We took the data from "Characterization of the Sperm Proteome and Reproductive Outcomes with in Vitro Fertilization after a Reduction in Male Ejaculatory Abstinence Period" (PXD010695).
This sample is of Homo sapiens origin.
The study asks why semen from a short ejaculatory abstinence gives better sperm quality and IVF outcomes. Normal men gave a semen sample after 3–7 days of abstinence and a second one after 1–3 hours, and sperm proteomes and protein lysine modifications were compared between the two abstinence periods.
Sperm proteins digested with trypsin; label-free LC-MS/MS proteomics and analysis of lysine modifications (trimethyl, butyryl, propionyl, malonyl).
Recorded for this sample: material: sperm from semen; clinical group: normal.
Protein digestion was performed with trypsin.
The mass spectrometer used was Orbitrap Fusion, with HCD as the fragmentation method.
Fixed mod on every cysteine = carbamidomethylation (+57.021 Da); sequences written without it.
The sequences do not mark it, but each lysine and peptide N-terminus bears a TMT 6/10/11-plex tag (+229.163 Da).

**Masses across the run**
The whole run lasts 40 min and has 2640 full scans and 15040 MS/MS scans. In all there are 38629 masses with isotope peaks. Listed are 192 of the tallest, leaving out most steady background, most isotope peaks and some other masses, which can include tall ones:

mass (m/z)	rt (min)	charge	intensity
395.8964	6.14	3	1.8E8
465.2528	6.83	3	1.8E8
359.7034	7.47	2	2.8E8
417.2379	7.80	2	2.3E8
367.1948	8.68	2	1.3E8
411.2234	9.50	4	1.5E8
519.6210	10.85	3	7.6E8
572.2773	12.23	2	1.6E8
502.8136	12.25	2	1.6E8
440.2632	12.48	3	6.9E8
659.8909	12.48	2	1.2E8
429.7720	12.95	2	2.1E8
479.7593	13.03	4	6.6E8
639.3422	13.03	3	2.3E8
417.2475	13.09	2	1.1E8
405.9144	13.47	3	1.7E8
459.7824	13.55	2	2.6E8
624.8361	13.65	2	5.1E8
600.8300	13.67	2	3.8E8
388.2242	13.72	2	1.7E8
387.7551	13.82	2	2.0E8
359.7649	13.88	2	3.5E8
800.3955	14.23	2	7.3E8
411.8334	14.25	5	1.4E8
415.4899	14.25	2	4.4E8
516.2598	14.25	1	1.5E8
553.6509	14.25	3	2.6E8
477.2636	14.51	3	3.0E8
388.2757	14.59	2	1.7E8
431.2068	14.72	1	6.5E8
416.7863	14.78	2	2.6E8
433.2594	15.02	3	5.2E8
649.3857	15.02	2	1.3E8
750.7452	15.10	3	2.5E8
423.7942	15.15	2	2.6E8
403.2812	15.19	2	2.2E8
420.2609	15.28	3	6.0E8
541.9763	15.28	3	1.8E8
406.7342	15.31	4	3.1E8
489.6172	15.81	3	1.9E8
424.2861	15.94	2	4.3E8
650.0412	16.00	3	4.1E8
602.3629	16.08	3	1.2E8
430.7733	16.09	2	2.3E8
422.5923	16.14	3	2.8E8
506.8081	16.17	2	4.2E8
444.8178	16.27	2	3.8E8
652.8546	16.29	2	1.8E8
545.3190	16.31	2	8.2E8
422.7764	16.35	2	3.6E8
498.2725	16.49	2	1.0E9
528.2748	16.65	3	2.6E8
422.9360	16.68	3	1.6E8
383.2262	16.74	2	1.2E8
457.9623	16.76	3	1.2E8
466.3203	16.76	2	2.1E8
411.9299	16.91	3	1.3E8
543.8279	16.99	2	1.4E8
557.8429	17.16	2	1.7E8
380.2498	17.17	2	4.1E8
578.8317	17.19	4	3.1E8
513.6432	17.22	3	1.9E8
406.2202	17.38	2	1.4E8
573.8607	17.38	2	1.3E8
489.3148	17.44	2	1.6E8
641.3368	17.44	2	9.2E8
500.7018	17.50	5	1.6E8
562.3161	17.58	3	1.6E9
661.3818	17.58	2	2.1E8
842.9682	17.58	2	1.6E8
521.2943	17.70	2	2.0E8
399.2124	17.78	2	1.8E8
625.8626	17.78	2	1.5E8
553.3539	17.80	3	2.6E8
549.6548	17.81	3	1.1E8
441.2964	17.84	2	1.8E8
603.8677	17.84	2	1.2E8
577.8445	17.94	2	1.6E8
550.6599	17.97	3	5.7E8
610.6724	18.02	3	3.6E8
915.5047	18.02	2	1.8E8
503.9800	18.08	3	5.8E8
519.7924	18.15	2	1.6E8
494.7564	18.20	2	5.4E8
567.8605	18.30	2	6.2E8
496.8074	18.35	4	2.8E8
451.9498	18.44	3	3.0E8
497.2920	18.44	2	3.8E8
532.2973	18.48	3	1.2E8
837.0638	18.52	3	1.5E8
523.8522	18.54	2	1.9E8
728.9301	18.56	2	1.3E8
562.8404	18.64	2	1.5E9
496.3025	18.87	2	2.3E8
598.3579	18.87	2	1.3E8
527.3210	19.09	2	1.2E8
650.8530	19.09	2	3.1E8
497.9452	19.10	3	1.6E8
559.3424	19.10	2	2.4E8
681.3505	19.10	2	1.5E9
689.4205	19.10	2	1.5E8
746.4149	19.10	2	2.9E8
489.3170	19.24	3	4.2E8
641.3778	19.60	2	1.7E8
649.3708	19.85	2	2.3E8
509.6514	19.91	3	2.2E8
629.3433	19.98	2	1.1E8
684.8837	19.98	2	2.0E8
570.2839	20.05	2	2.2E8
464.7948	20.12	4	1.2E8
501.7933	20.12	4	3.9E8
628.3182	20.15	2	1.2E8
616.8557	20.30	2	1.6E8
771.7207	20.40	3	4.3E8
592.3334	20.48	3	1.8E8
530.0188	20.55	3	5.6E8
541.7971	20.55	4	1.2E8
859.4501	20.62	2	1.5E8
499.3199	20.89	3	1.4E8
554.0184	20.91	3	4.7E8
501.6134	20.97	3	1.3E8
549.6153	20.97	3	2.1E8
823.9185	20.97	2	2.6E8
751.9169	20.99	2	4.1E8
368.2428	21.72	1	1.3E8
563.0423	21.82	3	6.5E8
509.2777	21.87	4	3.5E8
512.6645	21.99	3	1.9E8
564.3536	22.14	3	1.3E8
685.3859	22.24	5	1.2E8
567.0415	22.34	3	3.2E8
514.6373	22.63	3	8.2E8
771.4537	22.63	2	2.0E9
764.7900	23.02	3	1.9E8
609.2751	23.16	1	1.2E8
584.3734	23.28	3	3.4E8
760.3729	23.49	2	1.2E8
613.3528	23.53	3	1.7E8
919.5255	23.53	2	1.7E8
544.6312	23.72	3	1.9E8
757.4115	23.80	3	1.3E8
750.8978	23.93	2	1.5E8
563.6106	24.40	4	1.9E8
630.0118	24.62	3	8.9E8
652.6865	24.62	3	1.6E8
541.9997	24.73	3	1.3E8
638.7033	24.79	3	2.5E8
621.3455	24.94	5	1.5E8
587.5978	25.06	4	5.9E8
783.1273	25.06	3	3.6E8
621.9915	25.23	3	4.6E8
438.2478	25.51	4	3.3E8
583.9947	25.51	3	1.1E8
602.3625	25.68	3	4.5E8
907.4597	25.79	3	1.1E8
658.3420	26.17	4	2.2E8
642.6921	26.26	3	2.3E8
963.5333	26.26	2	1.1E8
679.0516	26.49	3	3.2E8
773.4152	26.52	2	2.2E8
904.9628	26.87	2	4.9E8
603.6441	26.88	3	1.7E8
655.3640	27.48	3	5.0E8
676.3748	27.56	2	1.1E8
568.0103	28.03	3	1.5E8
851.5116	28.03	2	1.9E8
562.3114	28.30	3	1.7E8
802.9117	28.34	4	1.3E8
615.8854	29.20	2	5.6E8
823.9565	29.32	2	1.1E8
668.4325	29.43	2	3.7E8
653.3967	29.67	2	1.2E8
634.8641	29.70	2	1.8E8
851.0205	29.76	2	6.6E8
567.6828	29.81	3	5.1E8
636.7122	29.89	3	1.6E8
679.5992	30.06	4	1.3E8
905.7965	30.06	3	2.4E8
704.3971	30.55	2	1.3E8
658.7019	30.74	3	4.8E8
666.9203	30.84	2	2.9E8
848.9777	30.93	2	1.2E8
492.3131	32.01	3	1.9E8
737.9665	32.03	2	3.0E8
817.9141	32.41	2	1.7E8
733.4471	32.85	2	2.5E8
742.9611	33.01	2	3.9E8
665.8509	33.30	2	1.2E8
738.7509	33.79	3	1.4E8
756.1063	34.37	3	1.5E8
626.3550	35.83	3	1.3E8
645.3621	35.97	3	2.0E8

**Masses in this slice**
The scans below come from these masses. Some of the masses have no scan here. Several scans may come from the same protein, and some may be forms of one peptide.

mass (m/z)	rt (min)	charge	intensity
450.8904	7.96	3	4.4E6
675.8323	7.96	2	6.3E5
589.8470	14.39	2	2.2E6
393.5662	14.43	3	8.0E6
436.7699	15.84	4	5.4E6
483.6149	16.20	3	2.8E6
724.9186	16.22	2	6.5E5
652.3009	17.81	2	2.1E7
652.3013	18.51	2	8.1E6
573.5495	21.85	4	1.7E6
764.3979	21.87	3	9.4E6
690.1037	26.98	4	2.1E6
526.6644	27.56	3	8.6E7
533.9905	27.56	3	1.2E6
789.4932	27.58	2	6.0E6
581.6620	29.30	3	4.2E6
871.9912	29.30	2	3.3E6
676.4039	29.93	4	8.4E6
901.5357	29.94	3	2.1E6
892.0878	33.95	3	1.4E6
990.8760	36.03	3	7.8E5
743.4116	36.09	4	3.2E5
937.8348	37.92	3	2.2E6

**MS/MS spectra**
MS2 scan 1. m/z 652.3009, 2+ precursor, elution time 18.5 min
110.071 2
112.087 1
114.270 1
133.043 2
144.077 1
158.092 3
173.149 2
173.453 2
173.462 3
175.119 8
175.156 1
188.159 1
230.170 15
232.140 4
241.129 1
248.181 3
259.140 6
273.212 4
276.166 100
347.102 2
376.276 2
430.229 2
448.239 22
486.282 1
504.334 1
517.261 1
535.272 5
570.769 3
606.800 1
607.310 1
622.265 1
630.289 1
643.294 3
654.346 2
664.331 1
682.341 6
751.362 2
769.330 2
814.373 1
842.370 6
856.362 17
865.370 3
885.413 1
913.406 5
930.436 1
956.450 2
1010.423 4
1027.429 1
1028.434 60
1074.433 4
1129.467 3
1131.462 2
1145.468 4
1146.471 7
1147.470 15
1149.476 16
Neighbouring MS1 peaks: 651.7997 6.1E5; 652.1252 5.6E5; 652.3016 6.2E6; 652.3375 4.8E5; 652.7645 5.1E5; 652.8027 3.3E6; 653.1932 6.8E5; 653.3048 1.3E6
Fragment ions: y1 +R at 175.119, y2 +T at 276.166, y5 +CAD at 622.265, y6 +F at 769.330, y7 +S at 856.362, b1 +W(diox) at 448.239, b2 +S at 535.272, b3 +F at 682.341, b4 +C at 842.370, b5 +A at 913.406, b6 +D at 1028.434, y1-NH3 at 158.092, y2-NH3 at 259.140, b2-H2O at 517.261, b3-H2O at 664.331, b6-H2O at 1010.423, a3 at 654.346, a4 at 814.373, a5 at 885.413, prec-H2O^2 at 643.294, int CAD at 347.102, imm R-NH3 at 112.087, imm C(cam) at 133.043, whole tag at 230.170
First choice: W(diox)SFCADTR (fairly high)

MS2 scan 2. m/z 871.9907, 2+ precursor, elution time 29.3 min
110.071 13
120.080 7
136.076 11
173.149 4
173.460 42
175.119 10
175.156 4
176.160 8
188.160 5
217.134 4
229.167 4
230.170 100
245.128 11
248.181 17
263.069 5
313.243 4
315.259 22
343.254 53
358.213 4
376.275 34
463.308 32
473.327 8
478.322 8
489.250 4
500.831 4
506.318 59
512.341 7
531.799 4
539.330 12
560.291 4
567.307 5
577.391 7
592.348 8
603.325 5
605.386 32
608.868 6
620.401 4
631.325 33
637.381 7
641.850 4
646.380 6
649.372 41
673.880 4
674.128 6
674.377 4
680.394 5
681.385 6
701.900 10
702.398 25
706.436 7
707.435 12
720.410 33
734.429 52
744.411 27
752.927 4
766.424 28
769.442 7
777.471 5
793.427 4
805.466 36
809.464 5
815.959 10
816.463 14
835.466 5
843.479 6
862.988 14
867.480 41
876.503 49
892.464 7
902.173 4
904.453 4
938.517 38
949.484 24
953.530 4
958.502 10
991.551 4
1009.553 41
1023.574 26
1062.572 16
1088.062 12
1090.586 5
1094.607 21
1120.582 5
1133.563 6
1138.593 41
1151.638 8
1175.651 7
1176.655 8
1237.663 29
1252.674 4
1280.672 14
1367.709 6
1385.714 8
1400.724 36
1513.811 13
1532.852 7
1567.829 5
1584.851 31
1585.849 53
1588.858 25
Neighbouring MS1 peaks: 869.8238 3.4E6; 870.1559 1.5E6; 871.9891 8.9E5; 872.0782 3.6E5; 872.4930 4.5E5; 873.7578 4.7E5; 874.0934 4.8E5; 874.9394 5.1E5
Fragment ions: y1 +K at 376.275, y2 +S at 463.308, y3 +E at 592.348, y4 +G at 649.372, y5 +A at 720.410, y6 +F at 867.480, y7 +A at 938.517, y8 +A at 1009.553, y9 +E at 1138.593, y10 +V at 1237.663, y11 +Y at 1400.724, b1 +L at 343.254, b2 +Y at 506.318, b3 +V at 605.386, b4 +E at 734.429, b5 +A at 805.466, b6 +A at 876.503, b7 +F at 1023.574, b8 +A at 1094.607, b9 +G at 1151.638, b10 +E at 1280.672, b11 +S at 1367.709, y5-H2O at 702.398, y8-H2O at 991.551, y9-H2O at 1120.582, a1 at 315.259, a2 at 478.322, a3 at 577.391, a4 at 706.436, a5 at 777.471, a10 at 1252.674, prec-H2O^2 at 862.988, imm F at 120.080, imm Y at 136.076, whole tag at 230.170
First choice: LYVEAAFAGESK (high)

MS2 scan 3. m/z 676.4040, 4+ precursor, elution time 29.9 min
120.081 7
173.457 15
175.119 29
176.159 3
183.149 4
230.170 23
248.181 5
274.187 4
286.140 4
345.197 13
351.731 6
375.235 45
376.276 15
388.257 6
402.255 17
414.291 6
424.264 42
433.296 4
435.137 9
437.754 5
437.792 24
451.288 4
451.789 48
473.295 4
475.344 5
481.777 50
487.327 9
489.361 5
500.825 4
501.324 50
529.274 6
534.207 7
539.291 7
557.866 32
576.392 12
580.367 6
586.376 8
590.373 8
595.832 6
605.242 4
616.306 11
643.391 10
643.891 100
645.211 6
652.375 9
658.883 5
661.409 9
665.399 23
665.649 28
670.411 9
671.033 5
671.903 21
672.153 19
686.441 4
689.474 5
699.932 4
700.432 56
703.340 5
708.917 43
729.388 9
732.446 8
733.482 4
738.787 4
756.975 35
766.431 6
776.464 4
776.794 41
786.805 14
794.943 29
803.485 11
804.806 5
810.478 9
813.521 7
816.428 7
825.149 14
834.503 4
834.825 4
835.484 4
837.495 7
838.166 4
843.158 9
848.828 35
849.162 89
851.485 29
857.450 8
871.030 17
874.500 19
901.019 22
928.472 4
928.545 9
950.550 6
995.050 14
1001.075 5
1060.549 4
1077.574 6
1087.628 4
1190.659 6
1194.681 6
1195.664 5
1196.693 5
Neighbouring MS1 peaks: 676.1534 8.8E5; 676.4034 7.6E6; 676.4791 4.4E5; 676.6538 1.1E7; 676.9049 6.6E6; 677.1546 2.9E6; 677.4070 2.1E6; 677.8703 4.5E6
Fragment ions: y1 +R at 175.119, y2 +V at 274.187, y3 +T at 375.235, y5^2 +KD at 424.264, y6^2 +D at 481.777, y7 +D at 1077.574, y7^2 at 539.291, y8 +I at 1190.659, y8^2 at 595.832, y9^2 +L at 652.375, y10^2 +L at 708.917, y11^2 +D at 766.431, y12^2 +G at 794.943, y13^2 +L at 851.485, y14^2 +V at 901.019, y15^2 +V at 950.550, y16^2 +T at 1001.075, y17^3 +K at 786.805, b1 +D at 345.197, b2^2 +K at 351.731, b3^2 +T at 402.255, b4^2 +V at 451.789, b5^2 +V at 501.324, b6^2 +L at 557.866, b7^2 +G at 586.376, b8^2 +D at 643.891, b9^2 +L at 700.432, b10^2 +L at 756.975, b11^2 +I at 813.521, b12^2 +D at 871.030, b13^2 +D at 928.545, b15^3 +KD at 776.794, b16^3 +T at 810.478, y7-NH3 at 1060.549, prec-H2O^4 at 671.903, prec-NH3^4 at 672.153, int LGD at 286.140, int DK at 473.295, whole tag at 230.170
First choice: DKTVVLGDLLIDDKDTVR (high)

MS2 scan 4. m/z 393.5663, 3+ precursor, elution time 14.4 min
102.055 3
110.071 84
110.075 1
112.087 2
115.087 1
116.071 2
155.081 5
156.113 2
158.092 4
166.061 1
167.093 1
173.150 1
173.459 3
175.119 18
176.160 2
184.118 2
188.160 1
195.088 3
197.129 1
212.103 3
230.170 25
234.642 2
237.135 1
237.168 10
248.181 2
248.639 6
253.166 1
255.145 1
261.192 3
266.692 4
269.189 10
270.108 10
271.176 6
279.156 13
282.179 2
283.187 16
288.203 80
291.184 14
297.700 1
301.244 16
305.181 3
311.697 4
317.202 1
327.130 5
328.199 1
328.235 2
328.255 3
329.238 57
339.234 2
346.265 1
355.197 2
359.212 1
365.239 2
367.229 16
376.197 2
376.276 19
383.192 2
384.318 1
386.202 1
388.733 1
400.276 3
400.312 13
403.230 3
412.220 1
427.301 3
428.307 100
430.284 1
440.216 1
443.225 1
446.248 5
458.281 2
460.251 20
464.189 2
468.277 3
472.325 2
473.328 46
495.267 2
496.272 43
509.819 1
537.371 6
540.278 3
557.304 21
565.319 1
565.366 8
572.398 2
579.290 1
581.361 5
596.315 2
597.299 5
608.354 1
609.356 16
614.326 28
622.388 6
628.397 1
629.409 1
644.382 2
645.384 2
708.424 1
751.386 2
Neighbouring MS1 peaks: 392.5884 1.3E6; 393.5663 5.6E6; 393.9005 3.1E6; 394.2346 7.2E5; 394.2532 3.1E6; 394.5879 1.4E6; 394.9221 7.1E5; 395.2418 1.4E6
Fragment ions: y1 +R at 175.119, y2 +L at 288.203, y3 +D at 403.230, y4 +G at 460.251, y5 +P at 557.304, y5^2 at 279.156, y6 +G at 614.326, y7 +H at 751.386, y7^2 at 376.197, b1 +V at 329.238, b2 +V at 428.307, b3 +H at 565.366, b3^2 at 283.187, b4 +G at 622.388, b4^2 at 311.697, b6^2 +PG at 388.733, b7^2 +D at 446.248, y1-NH3 at 158.092, y2-NH3 at 271.176, y3-NH3 at 386.202, y4-NH3 at 443.225, y5-NH3 at 540.278, y6-H2O at 596.315, y6-NH3 at 597.299, a1 at 301.244, a2 at 400.312, a3 at 537.371, int GP at 155.081, int HG-CO at 167.093, int HG at 195.088, int GPG at 212.103, int VH at 237.135, int PGD at 270.108, int GPGD at 327.130, int PGDL at 383.192, imm H at 110.071, imm R-NH3 at 112.087, whole tag at 230.170
First choice: VVHGPGDLR (high)

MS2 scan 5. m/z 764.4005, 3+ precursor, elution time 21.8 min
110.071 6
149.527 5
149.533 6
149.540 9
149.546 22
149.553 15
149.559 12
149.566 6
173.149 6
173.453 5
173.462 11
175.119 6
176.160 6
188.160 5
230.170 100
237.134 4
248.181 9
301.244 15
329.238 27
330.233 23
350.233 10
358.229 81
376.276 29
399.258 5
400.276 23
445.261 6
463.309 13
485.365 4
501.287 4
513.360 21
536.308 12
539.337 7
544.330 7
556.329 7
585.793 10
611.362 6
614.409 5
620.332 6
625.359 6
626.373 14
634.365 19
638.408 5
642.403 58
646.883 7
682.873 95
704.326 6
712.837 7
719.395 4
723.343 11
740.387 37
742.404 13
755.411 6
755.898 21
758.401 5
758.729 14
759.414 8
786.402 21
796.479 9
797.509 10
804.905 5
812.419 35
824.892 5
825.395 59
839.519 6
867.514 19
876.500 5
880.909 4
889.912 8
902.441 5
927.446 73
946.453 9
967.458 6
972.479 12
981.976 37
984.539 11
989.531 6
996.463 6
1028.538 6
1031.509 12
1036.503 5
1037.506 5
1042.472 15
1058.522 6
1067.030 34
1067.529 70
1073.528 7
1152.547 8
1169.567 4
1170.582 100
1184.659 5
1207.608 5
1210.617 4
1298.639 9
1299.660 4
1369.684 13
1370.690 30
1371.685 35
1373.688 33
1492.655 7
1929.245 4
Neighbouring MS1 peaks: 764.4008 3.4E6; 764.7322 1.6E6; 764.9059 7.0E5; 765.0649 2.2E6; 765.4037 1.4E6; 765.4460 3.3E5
Fragment ions: y1 +K at 376.276, y2 +C at 536.308, y4 +EF at 812.419, y5 +D at 927.446, y6 +N(deam) at 1042.472, y9^2 +PRE at 712.837, y12^2 +PGA at 825.395, y13^2 +E at 889.912, y14^2 +I at 946.453, y15^2 +A at 981.976, b1 +V at 329.238, b2 +A at 400.276, b3 +I at 513.360, b4 +E at 642.403, b6 +PG at 796.479, b7 +A at 867.514, b10^2 +PRE at 625.359, b11^2 +N(deam) at 682.873, b12^2 +D at 740.387, b13^2 +E at 804.905, y9-NH3^2 at 704.326, y13-H2O^2 at 880.909, a1 at 301.244, a3 at 485.365, a4 at 614.409, a7 at 839.519, prec-H2O^3 at 758.401, whole tag at 230.170
First choice: VAIEPGAPREN(deam)DEFCK (high)

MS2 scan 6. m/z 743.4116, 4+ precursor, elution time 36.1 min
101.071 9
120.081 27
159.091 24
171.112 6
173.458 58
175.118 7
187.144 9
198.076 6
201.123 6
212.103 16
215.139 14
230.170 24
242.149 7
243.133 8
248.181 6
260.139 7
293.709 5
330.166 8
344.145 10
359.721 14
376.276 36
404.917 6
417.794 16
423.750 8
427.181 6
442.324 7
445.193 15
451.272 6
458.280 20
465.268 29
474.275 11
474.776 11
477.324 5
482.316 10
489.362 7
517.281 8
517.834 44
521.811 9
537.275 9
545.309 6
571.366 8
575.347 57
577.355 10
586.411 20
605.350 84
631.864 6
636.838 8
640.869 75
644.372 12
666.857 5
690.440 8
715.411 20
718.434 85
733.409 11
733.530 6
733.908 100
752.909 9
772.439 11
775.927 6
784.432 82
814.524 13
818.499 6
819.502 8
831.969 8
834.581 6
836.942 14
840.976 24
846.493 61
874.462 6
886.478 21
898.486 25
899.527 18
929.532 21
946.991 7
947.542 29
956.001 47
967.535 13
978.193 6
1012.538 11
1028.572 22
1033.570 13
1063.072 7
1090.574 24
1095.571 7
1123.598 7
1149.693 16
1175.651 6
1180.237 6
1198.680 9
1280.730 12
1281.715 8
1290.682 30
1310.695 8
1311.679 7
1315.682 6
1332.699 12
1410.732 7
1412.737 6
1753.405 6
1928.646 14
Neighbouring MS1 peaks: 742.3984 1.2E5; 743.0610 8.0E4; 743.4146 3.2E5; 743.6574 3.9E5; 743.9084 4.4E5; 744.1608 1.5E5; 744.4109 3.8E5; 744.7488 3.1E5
Fragment ions: y1 +K at 376.276, y2 +K at 733.530, y3 +T at 834.581, y3^2 at 417.794, y4^2 +E at 482.316, y5^2 +A at 517.834, y6 +D at 1149.693, y6^2 at 575.347, y7 +M at 1280.730, y7^2 at 640.869, y8^2 +W at 733.908, y9^2 +T at 784.432, y10^2 +L at 840.976, y11^2 +D at 898.486, y12^2 +D at 956.001, y13^2 +L at 1012.538, y14^2 +T at 1063.072, b2 +EV at 458.280, b3 +F at 605.350, b4 +I at 718.434, b5 +Q at 846.493, b6 +T at 947.542, b8 +LD at 1175.651, b9 +D at 1290.682, y7-H2O^2 at 631.864, y10-H2O^2 at 831.969, y12-H2O^2 at 946.991, b6-H2O at 929.532, a3 at 577.355, a4 at 690.440, a5 at 818.499, int TL-CO at 187.144, int TL at 215.139, int IQ at 242.149, int TLD at 330.166, int LDD at 344.145, int TLDD at 445.193, imm Q at 101.071, imm F at 120.081, imm W at 159.091, whole tag at 230.170
First choice: EVFIQTLDDLTWMDAETKK (high)

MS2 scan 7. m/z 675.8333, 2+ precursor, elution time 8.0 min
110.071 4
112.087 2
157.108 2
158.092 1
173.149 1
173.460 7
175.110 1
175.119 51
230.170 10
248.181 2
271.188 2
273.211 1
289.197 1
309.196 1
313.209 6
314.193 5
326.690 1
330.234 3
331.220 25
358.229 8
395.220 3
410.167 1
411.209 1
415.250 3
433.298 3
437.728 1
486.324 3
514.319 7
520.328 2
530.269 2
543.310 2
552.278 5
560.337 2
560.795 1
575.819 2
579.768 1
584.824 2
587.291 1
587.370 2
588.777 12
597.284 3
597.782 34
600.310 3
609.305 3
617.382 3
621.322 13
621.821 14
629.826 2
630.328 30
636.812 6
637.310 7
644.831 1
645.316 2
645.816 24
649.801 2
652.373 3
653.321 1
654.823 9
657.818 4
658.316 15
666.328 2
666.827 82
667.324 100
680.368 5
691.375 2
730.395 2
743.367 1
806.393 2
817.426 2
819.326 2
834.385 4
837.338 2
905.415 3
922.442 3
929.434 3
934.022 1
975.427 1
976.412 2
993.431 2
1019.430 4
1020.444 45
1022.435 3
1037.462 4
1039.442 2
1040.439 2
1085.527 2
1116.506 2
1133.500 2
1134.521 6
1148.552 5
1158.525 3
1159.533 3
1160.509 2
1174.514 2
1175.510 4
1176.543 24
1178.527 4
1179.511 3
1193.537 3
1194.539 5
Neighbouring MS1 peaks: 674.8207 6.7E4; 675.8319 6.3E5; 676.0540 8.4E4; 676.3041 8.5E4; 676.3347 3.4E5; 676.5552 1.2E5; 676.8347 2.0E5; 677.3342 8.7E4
Fragment ions: y1 +R at 175.119, y2 +R at 331.220, y6 at 837.338, y8 +GV at 993.431, b1 +Q at 358.229, b2 +G at 415.250, b3 +V at 514.319, b5 +CC at 834.385, b6 +A at 905.415, b7 +D at 1020.444, b8 +R at 1176.543, b8^2 at 588.777, y1-H2O at 157.108, y1-NH3 at 158.092, y2-H2O at 313.209, y2-NH3 at 314.193, y6-H2O^2 at 410.167, y8-H2O at 975.427, y8-NH3 at 976.412, b8-H2O at 1158.525, b8-H2O^2 at 579.768, a1 at 330.234, a3 at 486.324, a8 at 1148.552, prec-H2O^2 at 666.827, prec-NH3^2 at 667.324, imm R-NH3 at 112.087, whole tag at 230.170, b8-H2O+i at 1159.533
First choice: QGVCCADRR (high)

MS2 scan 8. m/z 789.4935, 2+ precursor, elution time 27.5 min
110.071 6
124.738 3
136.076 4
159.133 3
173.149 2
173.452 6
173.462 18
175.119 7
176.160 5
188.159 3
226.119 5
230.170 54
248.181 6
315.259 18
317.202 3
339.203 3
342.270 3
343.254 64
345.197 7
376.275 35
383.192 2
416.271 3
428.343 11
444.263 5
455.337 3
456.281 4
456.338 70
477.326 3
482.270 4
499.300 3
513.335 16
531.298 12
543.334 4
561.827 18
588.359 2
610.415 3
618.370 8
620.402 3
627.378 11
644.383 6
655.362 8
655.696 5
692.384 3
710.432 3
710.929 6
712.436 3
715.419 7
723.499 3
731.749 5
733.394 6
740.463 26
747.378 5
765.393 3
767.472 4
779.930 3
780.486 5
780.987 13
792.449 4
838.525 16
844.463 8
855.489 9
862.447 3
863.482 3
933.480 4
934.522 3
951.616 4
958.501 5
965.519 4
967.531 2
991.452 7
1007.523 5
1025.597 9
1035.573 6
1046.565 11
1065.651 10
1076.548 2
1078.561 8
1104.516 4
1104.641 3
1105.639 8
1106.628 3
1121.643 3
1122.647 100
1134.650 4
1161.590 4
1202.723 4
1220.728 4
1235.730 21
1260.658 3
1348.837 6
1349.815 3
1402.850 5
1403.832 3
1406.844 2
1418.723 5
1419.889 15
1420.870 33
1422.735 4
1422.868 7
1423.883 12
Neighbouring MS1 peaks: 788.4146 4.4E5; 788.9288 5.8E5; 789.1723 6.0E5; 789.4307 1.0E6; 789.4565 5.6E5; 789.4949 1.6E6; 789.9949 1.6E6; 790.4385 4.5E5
Fragment ions: y1 +K at 376.275, y2 +H at 513.335, y3 +N at 627.378, y4 +L at 740.463, y5 +D at 855.489, y7 +GL at 1025.597, y8 +P at 1122.647, y8^2 at 561.827, y9 +L at 1235.730, y9^2 at 618.370, b1 +L at 343.254, b2 +L at 456.338, b4 +PG at 610.415, b5 +L at 723.499, b6 +D at 838.525, b7 +L at 951.616, b8 +N at 1065.651, y8-H2O at 1104.641, a1 at 315.259, a2 at 428.343, prec-H2O^2 at 780.486, prec-NH3^2 at 780.987, int PGLD at 383.192, imm H at 110.071, whole tag at 230.170
First choice: LLPGLDLNHK (high)

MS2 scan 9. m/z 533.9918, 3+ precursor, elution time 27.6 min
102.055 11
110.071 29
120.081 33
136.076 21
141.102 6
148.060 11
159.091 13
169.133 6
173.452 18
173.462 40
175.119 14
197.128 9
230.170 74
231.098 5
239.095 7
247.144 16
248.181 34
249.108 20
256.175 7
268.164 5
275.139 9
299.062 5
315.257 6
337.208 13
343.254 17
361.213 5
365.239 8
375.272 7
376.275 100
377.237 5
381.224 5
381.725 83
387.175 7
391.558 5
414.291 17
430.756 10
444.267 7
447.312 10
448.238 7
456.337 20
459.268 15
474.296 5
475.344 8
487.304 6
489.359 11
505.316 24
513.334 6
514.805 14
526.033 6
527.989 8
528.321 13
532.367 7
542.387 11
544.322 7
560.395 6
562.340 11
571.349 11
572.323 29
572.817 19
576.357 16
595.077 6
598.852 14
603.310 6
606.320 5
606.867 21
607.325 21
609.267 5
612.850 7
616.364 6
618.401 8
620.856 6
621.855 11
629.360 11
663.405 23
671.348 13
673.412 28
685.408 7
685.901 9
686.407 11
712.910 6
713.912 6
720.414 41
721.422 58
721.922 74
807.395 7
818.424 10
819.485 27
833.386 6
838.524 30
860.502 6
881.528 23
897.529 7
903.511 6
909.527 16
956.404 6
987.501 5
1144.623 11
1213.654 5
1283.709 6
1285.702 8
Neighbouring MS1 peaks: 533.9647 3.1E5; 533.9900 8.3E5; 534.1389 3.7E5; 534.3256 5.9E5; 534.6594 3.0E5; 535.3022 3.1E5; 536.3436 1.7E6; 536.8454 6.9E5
Relative to scan 8, this peptide measures about 21.98 Da heavier. The peaks in common include scan 8's b1, b2, y1 and y2. Moved by the same mass, divided by the ion's charge: scan 8's b6 to 860.502, y8 to 1144.623, y8^2 to 572.817, y9^2 to 629.360.
Fragment ions: y1 +K at 376.275, y2 +H at 513.334, y8 at 1144.623, y8^2 at 572.817, y9^2 +L at 629.360, b1 +L at 343.254, b2 +L at 456.337, b6 at 860.502, b9^2 +LNH at 612.850, a1 at 315.257, prec-H2O^3 at 527.989, prec-NH3^3 at 528.321, imm H at 110.071, whole tag at 230.170
First choice: LLPGLDLNHK with a sodium ion in place of a proton (+21.982 Da) (unlocalised) (fairly high)

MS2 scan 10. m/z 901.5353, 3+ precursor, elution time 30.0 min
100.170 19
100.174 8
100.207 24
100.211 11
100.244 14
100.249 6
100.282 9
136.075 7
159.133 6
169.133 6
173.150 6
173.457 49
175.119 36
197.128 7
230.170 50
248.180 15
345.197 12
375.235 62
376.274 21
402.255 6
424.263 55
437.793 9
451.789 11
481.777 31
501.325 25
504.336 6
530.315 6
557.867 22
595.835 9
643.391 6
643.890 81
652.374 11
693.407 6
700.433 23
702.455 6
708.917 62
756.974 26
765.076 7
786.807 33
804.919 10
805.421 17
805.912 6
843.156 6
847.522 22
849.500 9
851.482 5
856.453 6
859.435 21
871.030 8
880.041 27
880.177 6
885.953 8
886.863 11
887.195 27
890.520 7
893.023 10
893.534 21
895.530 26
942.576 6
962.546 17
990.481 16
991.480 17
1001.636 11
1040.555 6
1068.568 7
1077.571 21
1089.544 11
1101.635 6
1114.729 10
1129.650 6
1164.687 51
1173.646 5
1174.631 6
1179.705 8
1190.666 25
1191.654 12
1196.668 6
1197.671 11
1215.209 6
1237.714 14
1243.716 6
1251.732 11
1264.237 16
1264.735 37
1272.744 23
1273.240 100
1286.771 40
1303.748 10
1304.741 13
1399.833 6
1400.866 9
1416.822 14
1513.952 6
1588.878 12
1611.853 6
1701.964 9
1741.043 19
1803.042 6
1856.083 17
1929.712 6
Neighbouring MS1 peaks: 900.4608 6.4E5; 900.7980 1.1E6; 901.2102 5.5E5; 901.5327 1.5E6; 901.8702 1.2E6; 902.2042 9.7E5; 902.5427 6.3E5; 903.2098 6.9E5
The same neutral mass as scan 3, at another charge and at about the same time. The peaks in common include scan 3's y6^2, y7, y8, y8^2, y9^2, y10^2, y13^2 and y17^3.
Fragment ions: y1 +R at 175.119, y3 +TV at 375.235, y5 +KD at 847.522, y5^2 at 424.263, y6 +D at 962.546, y6^2 at 481.777, y7 +D at 1077.571, y8 +I at 1190.666, y8^2 at 595.835, y9 +L at 1303.748, y9^2 at 652.374, y10 +L at 1416.822, y10^2 at 708.917, y12 +GD at 1588.878, y13 +L at 1701.964, y13^2 at 851.482, y17^2 at 1179.705, y17^3 at 786.807, b1 +D at 345.197, b2 +K at 702.455, b3^2 +T at 402.255, b4^2 +V at 451.789, b5 +V at 1001.636, b5^2 at 501.325, b6 +L at 1114.729, b6^2 at 557.867, b8 +GD at 1286.771, b8^2 at 643.890, b9^2 +L at 700.433, b10^2 +L at 756.974, b12 +ID at 1741.043, b12^2 at 871.030, b13 +D at 1856.083, b15^2 +KD at 1164.687, b16^2 +T at 1215.209, b17^2 +V at 1264.735, prec-H2O^3 at 895.530, whole tag at 230.170, y9+i at 1304.741
First choice: DKTVVLGDLLIDDKDTVR (high)

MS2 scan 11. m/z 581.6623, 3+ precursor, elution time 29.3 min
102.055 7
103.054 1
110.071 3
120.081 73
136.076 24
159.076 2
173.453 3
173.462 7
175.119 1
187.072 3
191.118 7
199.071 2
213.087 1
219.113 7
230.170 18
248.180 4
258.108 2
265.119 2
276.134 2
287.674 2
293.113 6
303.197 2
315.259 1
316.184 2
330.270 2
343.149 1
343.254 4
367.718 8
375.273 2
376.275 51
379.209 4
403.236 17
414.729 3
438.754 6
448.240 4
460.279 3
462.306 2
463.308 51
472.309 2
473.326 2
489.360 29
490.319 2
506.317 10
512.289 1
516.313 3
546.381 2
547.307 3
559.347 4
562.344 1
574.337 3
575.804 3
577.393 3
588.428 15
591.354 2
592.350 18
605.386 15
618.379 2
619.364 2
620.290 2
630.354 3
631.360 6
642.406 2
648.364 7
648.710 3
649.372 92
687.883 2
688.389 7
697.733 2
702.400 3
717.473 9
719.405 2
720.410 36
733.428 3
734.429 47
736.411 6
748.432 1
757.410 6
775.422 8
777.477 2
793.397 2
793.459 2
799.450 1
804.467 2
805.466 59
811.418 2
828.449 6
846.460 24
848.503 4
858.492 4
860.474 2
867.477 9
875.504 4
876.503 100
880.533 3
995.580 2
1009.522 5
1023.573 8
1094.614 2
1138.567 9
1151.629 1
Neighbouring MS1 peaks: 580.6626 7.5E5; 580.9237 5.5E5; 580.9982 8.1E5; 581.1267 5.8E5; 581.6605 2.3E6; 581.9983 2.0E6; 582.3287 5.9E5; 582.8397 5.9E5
The same neutral mass as scan 2, at another charge and at about the same time. Recurring here: scan 2's b8, b9, y1, y2, y3, y4, y5 and y6.
Fragment ions: y1 +K at 376.275, y2 +S at 463.308, y3 +E at 592.350, y4 +G at 649.372, y5 +A at 720.410, y6 +F at 867.477, b1 +L at 343.254, b2 +Y at 506.317, b3 +V at 605.386, b4 +E at 734.429, b5 +A at 805.466, b6 +A at 876.503, b7 +F at 1023.573, b8 +A at 1094.614, b9 +G at 1151.629, y3-H2O at 574.337, y3-H2O^2 at 287.674, y4-H2O at 631.360, y4-H2O^2 at 316.184, y5-H2O at 702.400, b6-H2O at 858.492, a1 at 315.259, a3 at 577.393, a6 at 848.503, a7 at 995.580, int GE-CO at 159.076, int GE at 187.072, int AF-CO at 191.118, int AF at 219.113, int AGE at 258.108, int FAG at 276.134, imm E at 102.055, imm F at 120.081, imm Y at 136.076, whole tag at 230.170
First choice: LYVEAAFAGESK (high)

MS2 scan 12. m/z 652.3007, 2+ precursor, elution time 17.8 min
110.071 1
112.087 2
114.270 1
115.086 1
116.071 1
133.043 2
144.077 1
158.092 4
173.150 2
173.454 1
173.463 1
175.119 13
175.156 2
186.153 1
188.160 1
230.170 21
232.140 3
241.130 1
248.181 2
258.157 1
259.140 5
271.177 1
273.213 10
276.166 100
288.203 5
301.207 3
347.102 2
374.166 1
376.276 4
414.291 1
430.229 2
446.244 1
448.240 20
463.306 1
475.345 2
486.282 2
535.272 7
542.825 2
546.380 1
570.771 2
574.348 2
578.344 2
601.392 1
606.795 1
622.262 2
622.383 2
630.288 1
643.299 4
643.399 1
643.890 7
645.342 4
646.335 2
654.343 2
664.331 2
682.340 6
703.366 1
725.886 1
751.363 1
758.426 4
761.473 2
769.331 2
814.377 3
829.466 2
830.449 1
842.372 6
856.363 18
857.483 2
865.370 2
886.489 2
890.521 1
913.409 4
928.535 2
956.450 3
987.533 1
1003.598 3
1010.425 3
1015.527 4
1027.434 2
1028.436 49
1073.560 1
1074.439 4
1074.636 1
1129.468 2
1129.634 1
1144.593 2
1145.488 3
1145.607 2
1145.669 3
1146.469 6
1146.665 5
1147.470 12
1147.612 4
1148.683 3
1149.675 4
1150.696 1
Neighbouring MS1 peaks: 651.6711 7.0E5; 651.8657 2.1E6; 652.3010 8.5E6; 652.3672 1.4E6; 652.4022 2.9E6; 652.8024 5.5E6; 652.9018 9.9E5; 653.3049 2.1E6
The same precursor as scan 1. Shared peaks include that scan's b4, b5, b6, y1, y2, y5, y6 and y7.
Fragment ions: y1 +R at 175.119, y2 +T at 276.166, y5 +CAD at 622.262, y6 +F at 769.331, y7 +S at 856.363, b1 +W(diox) at 448.240, b2 +S at 535.272, b3 +F at 682.340, b4 +C at 842.372, b5 +A at 913.409, b6 +D at 1028.436, y1-NH3 at 158.092, y2-H2O at 258.157, y2-NH3 at 259.140, y3-NH3 at 374.166, b3-H2O at 664.331, b6-H2O at 1010.425, a3 at 654.343, a4 at 814.377, prec-H2O^2 at 643.299, int CAD at 347.102, imm R-NH3 at 112.087, imm C(cam) at 133.043, whole tag at 230.170
First choice: W(diox)SFCADTR (fairly high)

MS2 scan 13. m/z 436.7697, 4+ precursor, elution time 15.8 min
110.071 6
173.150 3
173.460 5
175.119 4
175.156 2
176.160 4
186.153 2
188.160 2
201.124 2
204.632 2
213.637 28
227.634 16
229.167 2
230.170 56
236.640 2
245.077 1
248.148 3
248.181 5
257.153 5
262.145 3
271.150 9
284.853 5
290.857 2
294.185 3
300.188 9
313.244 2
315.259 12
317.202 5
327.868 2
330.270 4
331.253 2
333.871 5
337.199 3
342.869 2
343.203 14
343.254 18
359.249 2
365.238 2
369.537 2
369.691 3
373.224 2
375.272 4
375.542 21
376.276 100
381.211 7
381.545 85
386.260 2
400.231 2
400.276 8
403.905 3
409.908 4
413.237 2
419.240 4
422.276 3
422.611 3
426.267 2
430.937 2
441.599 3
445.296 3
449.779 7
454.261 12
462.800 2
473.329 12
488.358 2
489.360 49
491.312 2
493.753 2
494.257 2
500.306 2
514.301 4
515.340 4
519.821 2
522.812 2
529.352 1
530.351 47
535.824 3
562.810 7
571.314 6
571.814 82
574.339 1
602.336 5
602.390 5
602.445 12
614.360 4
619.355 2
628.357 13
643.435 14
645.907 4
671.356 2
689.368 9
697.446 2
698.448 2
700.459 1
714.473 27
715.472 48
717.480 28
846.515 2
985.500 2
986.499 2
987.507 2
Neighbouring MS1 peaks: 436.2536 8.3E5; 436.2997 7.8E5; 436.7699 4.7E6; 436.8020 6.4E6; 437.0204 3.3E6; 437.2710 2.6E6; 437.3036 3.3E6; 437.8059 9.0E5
Fragment ions: y1 +K at 376.276, y2 +I at 489.360, y3 +L at 602.445, y5 +ED at 846.515, y6^2 +K at 602.390, y7^2 +S at 645.907, y7^3 at 430.937, b1 +S at 317.202, b2 +H at 454.261, b2^2 at 227.634, b3^2 +S at 271.150, b4^2 +K at 449.779, b4^3 at 300.188, b5^2 +E at 514.301, b5^3 at 343.203, b6^2 +D at 571.814, b6^3 at 381.545, b7^2 +L at 628.357, b7^3 at 419.240, y1-NH3 at 359.249, b3-H2O^2 at 262.145, b6-H2O^2 at 562.810, b7-H2O^2 at 619.355, a2 at 426.267, int ED at 245.077, int SK at 445.296, int SKE at 574.339, int KED at 602.336, int SKED at 689.368, imm H at 110.071, whole tag at 230.170
First choice: SHSKEDLIK (high)

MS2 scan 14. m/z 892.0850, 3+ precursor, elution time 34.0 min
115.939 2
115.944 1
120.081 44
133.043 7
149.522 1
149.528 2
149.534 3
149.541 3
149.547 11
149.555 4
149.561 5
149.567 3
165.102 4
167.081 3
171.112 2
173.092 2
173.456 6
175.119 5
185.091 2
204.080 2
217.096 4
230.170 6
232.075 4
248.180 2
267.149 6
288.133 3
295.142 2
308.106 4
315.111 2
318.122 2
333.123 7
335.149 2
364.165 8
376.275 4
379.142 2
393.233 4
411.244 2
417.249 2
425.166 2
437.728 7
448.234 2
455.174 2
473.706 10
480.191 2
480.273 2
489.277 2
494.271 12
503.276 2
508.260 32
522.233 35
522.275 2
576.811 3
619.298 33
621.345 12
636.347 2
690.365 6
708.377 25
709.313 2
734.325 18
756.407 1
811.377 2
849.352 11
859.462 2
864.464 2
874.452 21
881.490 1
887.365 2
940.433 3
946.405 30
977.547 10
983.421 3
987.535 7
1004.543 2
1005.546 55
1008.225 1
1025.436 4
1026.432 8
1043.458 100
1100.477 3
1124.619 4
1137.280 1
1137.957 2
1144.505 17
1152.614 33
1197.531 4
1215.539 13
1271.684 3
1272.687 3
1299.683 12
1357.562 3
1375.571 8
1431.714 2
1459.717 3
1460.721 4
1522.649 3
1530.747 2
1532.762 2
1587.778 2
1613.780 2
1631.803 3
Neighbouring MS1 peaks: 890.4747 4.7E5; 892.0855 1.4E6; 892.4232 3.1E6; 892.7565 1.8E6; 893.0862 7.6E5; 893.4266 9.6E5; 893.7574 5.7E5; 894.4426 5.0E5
Fragment ions: y1 +R at 175.119, y2 +C at 335.149, y3 +L at 448.234, y5 +GN at 619.298, y6 +D at 734.325, y7 +D at 849.352, y8 +P at 946.405, y8^2 at 473.706, y9 +P at 1043.458, y9^2 at 522.233, y10 +T at 1144.505, y11 +A at 1215.539, y12 +C at 1375.571, y13 +F at 1522.649, b1 +Y at 393.233, b2 +N(deam) at 508.260, b3 +L at 621.345, b4 +S at 708.377, b7 +PSI at 1005.546, b8 +F at 1152.614, b9 +F at 1299.683, b10 +C at 1459.717, b11 +A at 1530.747, b12 +T at 1631.803, y2-NH3 at 318.122, y9-NH3 at 1026.432, y11-H2O at 1197.531, y12-H2O at 1357.562, b4-H2O at 690.365, b6-H2O at 874.452, b7-H2O at 987.535, b12-H2O at 1613.780, a7 at 977.547, a8 at 1124.619, a9 at 1271.684, a10 at 1431.714, int SP-H2O at 167.081, int AT at 173.092, int SP at 185.091, int CA-CO at 204.080, int CA at 232.075, int FF-CO at 267.149, int FF at 295.142, int FC at 308.106, int CAT-H2O at 315.111, int CAT at 333.123, int FCA at 379.142, int PPDD at 425.166, int FFC at 455.174, int FCAT at 480.191, imm F at 120.081, imm C(cam) at 133.043, whole tag at 230.170, a9+i at 1272.687, b10+i at 1460.721
First choice: YN(deam)LSPSIFFCATPPDDGNLCR (high)

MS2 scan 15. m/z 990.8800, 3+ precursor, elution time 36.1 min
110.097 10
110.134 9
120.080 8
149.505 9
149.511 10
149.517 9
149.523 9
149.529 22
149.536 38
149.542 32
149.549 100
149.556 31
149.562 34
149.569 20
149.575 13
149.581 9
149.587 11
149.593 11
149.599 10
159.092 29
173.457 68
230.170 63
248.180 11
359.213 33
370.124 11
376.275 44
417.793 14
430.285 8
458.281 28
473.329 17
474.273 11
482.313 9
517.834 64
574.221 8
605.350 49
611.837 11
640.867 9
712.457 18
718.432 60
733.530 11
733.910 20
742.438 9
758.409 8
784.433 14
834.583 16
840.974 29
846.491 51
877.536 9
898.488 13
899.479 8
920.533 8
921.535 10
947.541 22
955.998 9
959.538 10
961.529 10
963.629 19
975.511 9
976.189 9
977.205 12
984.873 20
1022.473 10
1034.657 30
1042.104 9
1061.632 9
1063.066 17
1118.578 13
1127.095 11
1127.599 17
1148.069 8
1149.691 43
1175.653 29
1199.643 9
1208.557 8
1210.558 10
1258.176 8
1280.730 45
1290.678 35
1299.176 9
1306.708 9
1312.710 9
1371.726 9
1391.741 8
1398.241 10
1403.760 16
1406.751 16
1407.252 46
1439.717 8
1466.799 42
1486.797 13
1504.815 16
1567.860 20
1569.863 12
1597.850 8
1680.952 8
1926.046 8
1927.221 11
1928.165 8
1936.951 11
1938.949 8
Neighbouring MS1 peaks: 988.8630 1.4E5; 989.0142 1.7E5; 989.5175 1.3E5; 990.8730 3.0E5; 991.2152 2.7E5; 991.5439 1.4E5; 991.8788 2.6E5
Same neutral mass as scan 6, in a different charge state and at about the same time. Shared peaks include scan 6's y7, y7^2, y8^2, y9^2, y10^2, y11^2, y12^2 and y14^2.
Fragment ions: y1 +K at 376.275, y2 +K at 733.530, y3 +T at 834.583, y3^2 at 417.793, y4 +E at 963.629, y4^2 at 482.313, y5 +A at 1034.657, y5^2 at 517.834, y6 +D at 1149.691, y7 +M at 1280.730, y7^2 at 640.867, y8 +W at 1466.799, y8^2 at 733.910, y9 +T at 1567.860, y9^2 at 784.433, y10 +L at 1680.952, y10^2 at 840.974, y11^2 +D at 898.488, y12^2 +D at 955.998, y14^2 +TL at 1063.066, y15^2 +Q at 1127.095, y18^2 +VFI at 1306.708, b1 +E at 359.213, b2 +V at 458.281, b3 +F at 605.350, b4 +I at 718.432, b5 +Q at 846.491, b6 +T at 947.541, b8 +LD at 1175.653, b9 +D at 1290.678, b10 +L at 1403.760, b11 +T at 1504.815, b14 +WMD at 1936.951, y15-NH3^2 at 1118.578, b11-H2O at 1486.797, a2 at 430.285, prec-H2O^3 at 984.873, imm F at 120.080, imm W at 159.092, whole tag at 230.170, y15^2+i at 1127.599
First choice: EVFIQTLDDLTWMDAETKK (high)

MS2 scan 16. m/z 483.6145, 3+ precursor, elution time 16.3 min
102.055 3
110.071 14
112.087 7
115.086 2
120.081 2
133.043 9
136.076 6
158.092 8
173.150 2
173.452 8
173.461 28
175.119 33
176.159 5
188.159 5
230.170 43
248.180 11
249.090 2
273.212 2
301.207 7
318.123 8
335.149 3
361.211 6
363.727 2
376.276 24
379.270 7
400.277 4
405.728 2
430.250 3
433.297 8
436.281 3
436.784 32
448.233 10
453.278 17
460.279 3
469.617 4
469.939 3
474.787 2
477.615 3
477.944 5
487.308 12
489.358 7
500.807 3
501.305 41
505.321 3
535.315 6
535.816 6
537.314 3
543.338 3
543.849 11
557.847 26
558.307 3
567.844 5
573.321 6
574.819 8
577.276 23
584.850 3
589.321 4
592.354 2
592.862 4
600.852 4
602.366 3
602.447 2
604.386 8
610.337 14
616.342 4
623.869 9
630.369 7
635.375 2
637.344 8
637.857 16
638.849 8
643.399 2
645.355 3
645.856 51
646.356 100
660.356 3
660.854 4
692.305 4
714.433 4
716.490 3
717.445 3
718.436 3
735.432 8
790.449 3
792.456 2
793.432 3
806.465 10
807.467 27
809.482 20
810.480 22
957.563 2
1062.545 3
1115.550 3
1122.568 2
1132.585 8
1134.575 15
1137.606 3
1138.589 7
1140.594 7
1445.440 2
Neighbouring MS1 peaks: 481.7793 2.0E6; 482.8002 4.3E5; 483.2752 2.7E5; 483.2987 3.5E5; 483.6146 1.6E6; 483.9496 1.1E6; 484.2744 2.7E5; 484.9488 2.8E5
Fragment ions: y1 +R at 175.119, y2 +C at 335.149, y3 +L at 448.233, y4 +E at 577.276, y5 +D at 692.305, y7^2 +VK at 574.819, b1 +A at 301.207, b2 +V at 400.277, b3^2 +K at 379.270, b4^2 +D at 436.784, b5^2 +E at 501.305, b6^2 +L at 557.847, b7^2 +C at 637.857, y1-NH3 at 158.092, y2-NH3 at 318.123, a1 at 273.212, prec-H2O^3 at 477.615, prec-NH3^3 at 477.944, imm E at 102.055, imm R-NH3 at 112.087, imm C(cam) at 133.043, whole tag at 230.170
First choice: AVKDELCR (high)

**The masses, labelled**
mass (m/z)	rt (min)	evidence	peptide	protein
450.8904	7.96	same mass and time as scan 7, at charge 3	QGVCCADRR	GRN
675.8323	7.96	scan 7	QGVCCADRR	GRN
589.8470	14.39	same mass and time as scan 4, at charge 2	VVHGPGDLR	SORD
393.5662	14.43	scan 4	VVHGPGDLR	SORD
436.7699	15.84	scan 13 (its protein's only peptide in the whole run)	SHSKEDLIK	TEX26 (rests on one peptide)
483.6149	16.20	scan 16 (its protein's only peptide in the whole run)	AVKDELCR	TTC39C (rests on one peptide)
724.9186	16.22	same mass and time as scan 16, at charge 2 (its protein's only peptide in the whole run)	AVKDELCR	TTC39C (rests on one peptide)
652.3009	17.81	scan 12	W(diox)SFCADTR	ELSPBP1
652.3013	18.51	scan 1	W(diox)SFCADTR	ELSPBP1
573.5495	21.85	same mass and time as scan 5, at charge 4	VAIEPGAPREN(deam)DEFCK	SORD
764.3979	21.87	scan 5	VAIEPGAPREN(deam)DEFCK	SORD
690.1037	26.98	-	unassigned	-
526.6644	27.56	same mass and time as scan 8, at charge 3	LLPGLDLNHK	MME
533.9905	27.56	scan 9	LLPGLDLNHK + a sodium ion in place of a proton (+21.982 Da) (site open)	MME
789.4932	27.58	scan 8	LLPGLDLNHK	MME
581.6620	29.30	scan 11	LYVEAAFAGESK	MME
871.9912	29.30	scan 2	LYVEAAFAGESK	MME
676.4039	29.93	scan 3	DKTVVLGDLLIDDKDTVR	NT5C
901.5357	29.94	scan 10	DKTVVLGDLLIDDKDTVR	NT5C
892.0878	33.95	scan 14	YN(deam)LSPSIFFCATPPDDGNLCR	SORD
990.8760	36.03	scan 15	EVFIQTLDDLTWMDAETKK	MME
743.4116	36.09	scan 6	EVFIQTLDDLTWMDAETKK	MME
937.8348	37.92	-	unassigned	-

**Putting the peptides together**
- Scans 2, 6, 8, 9, 11 and 15: 3 peptides of Neprilysin (MME, P08473). These scans cover residues 426-437, 449-467 and 674-683 of its 750 residues.
- Scans 4, 5 and 14: 3 peptides of Sorbitol dehydrogenase (SORD, Q00796). These scans cover residues 13-21, 92-107 and 111-131 of its 357 residues.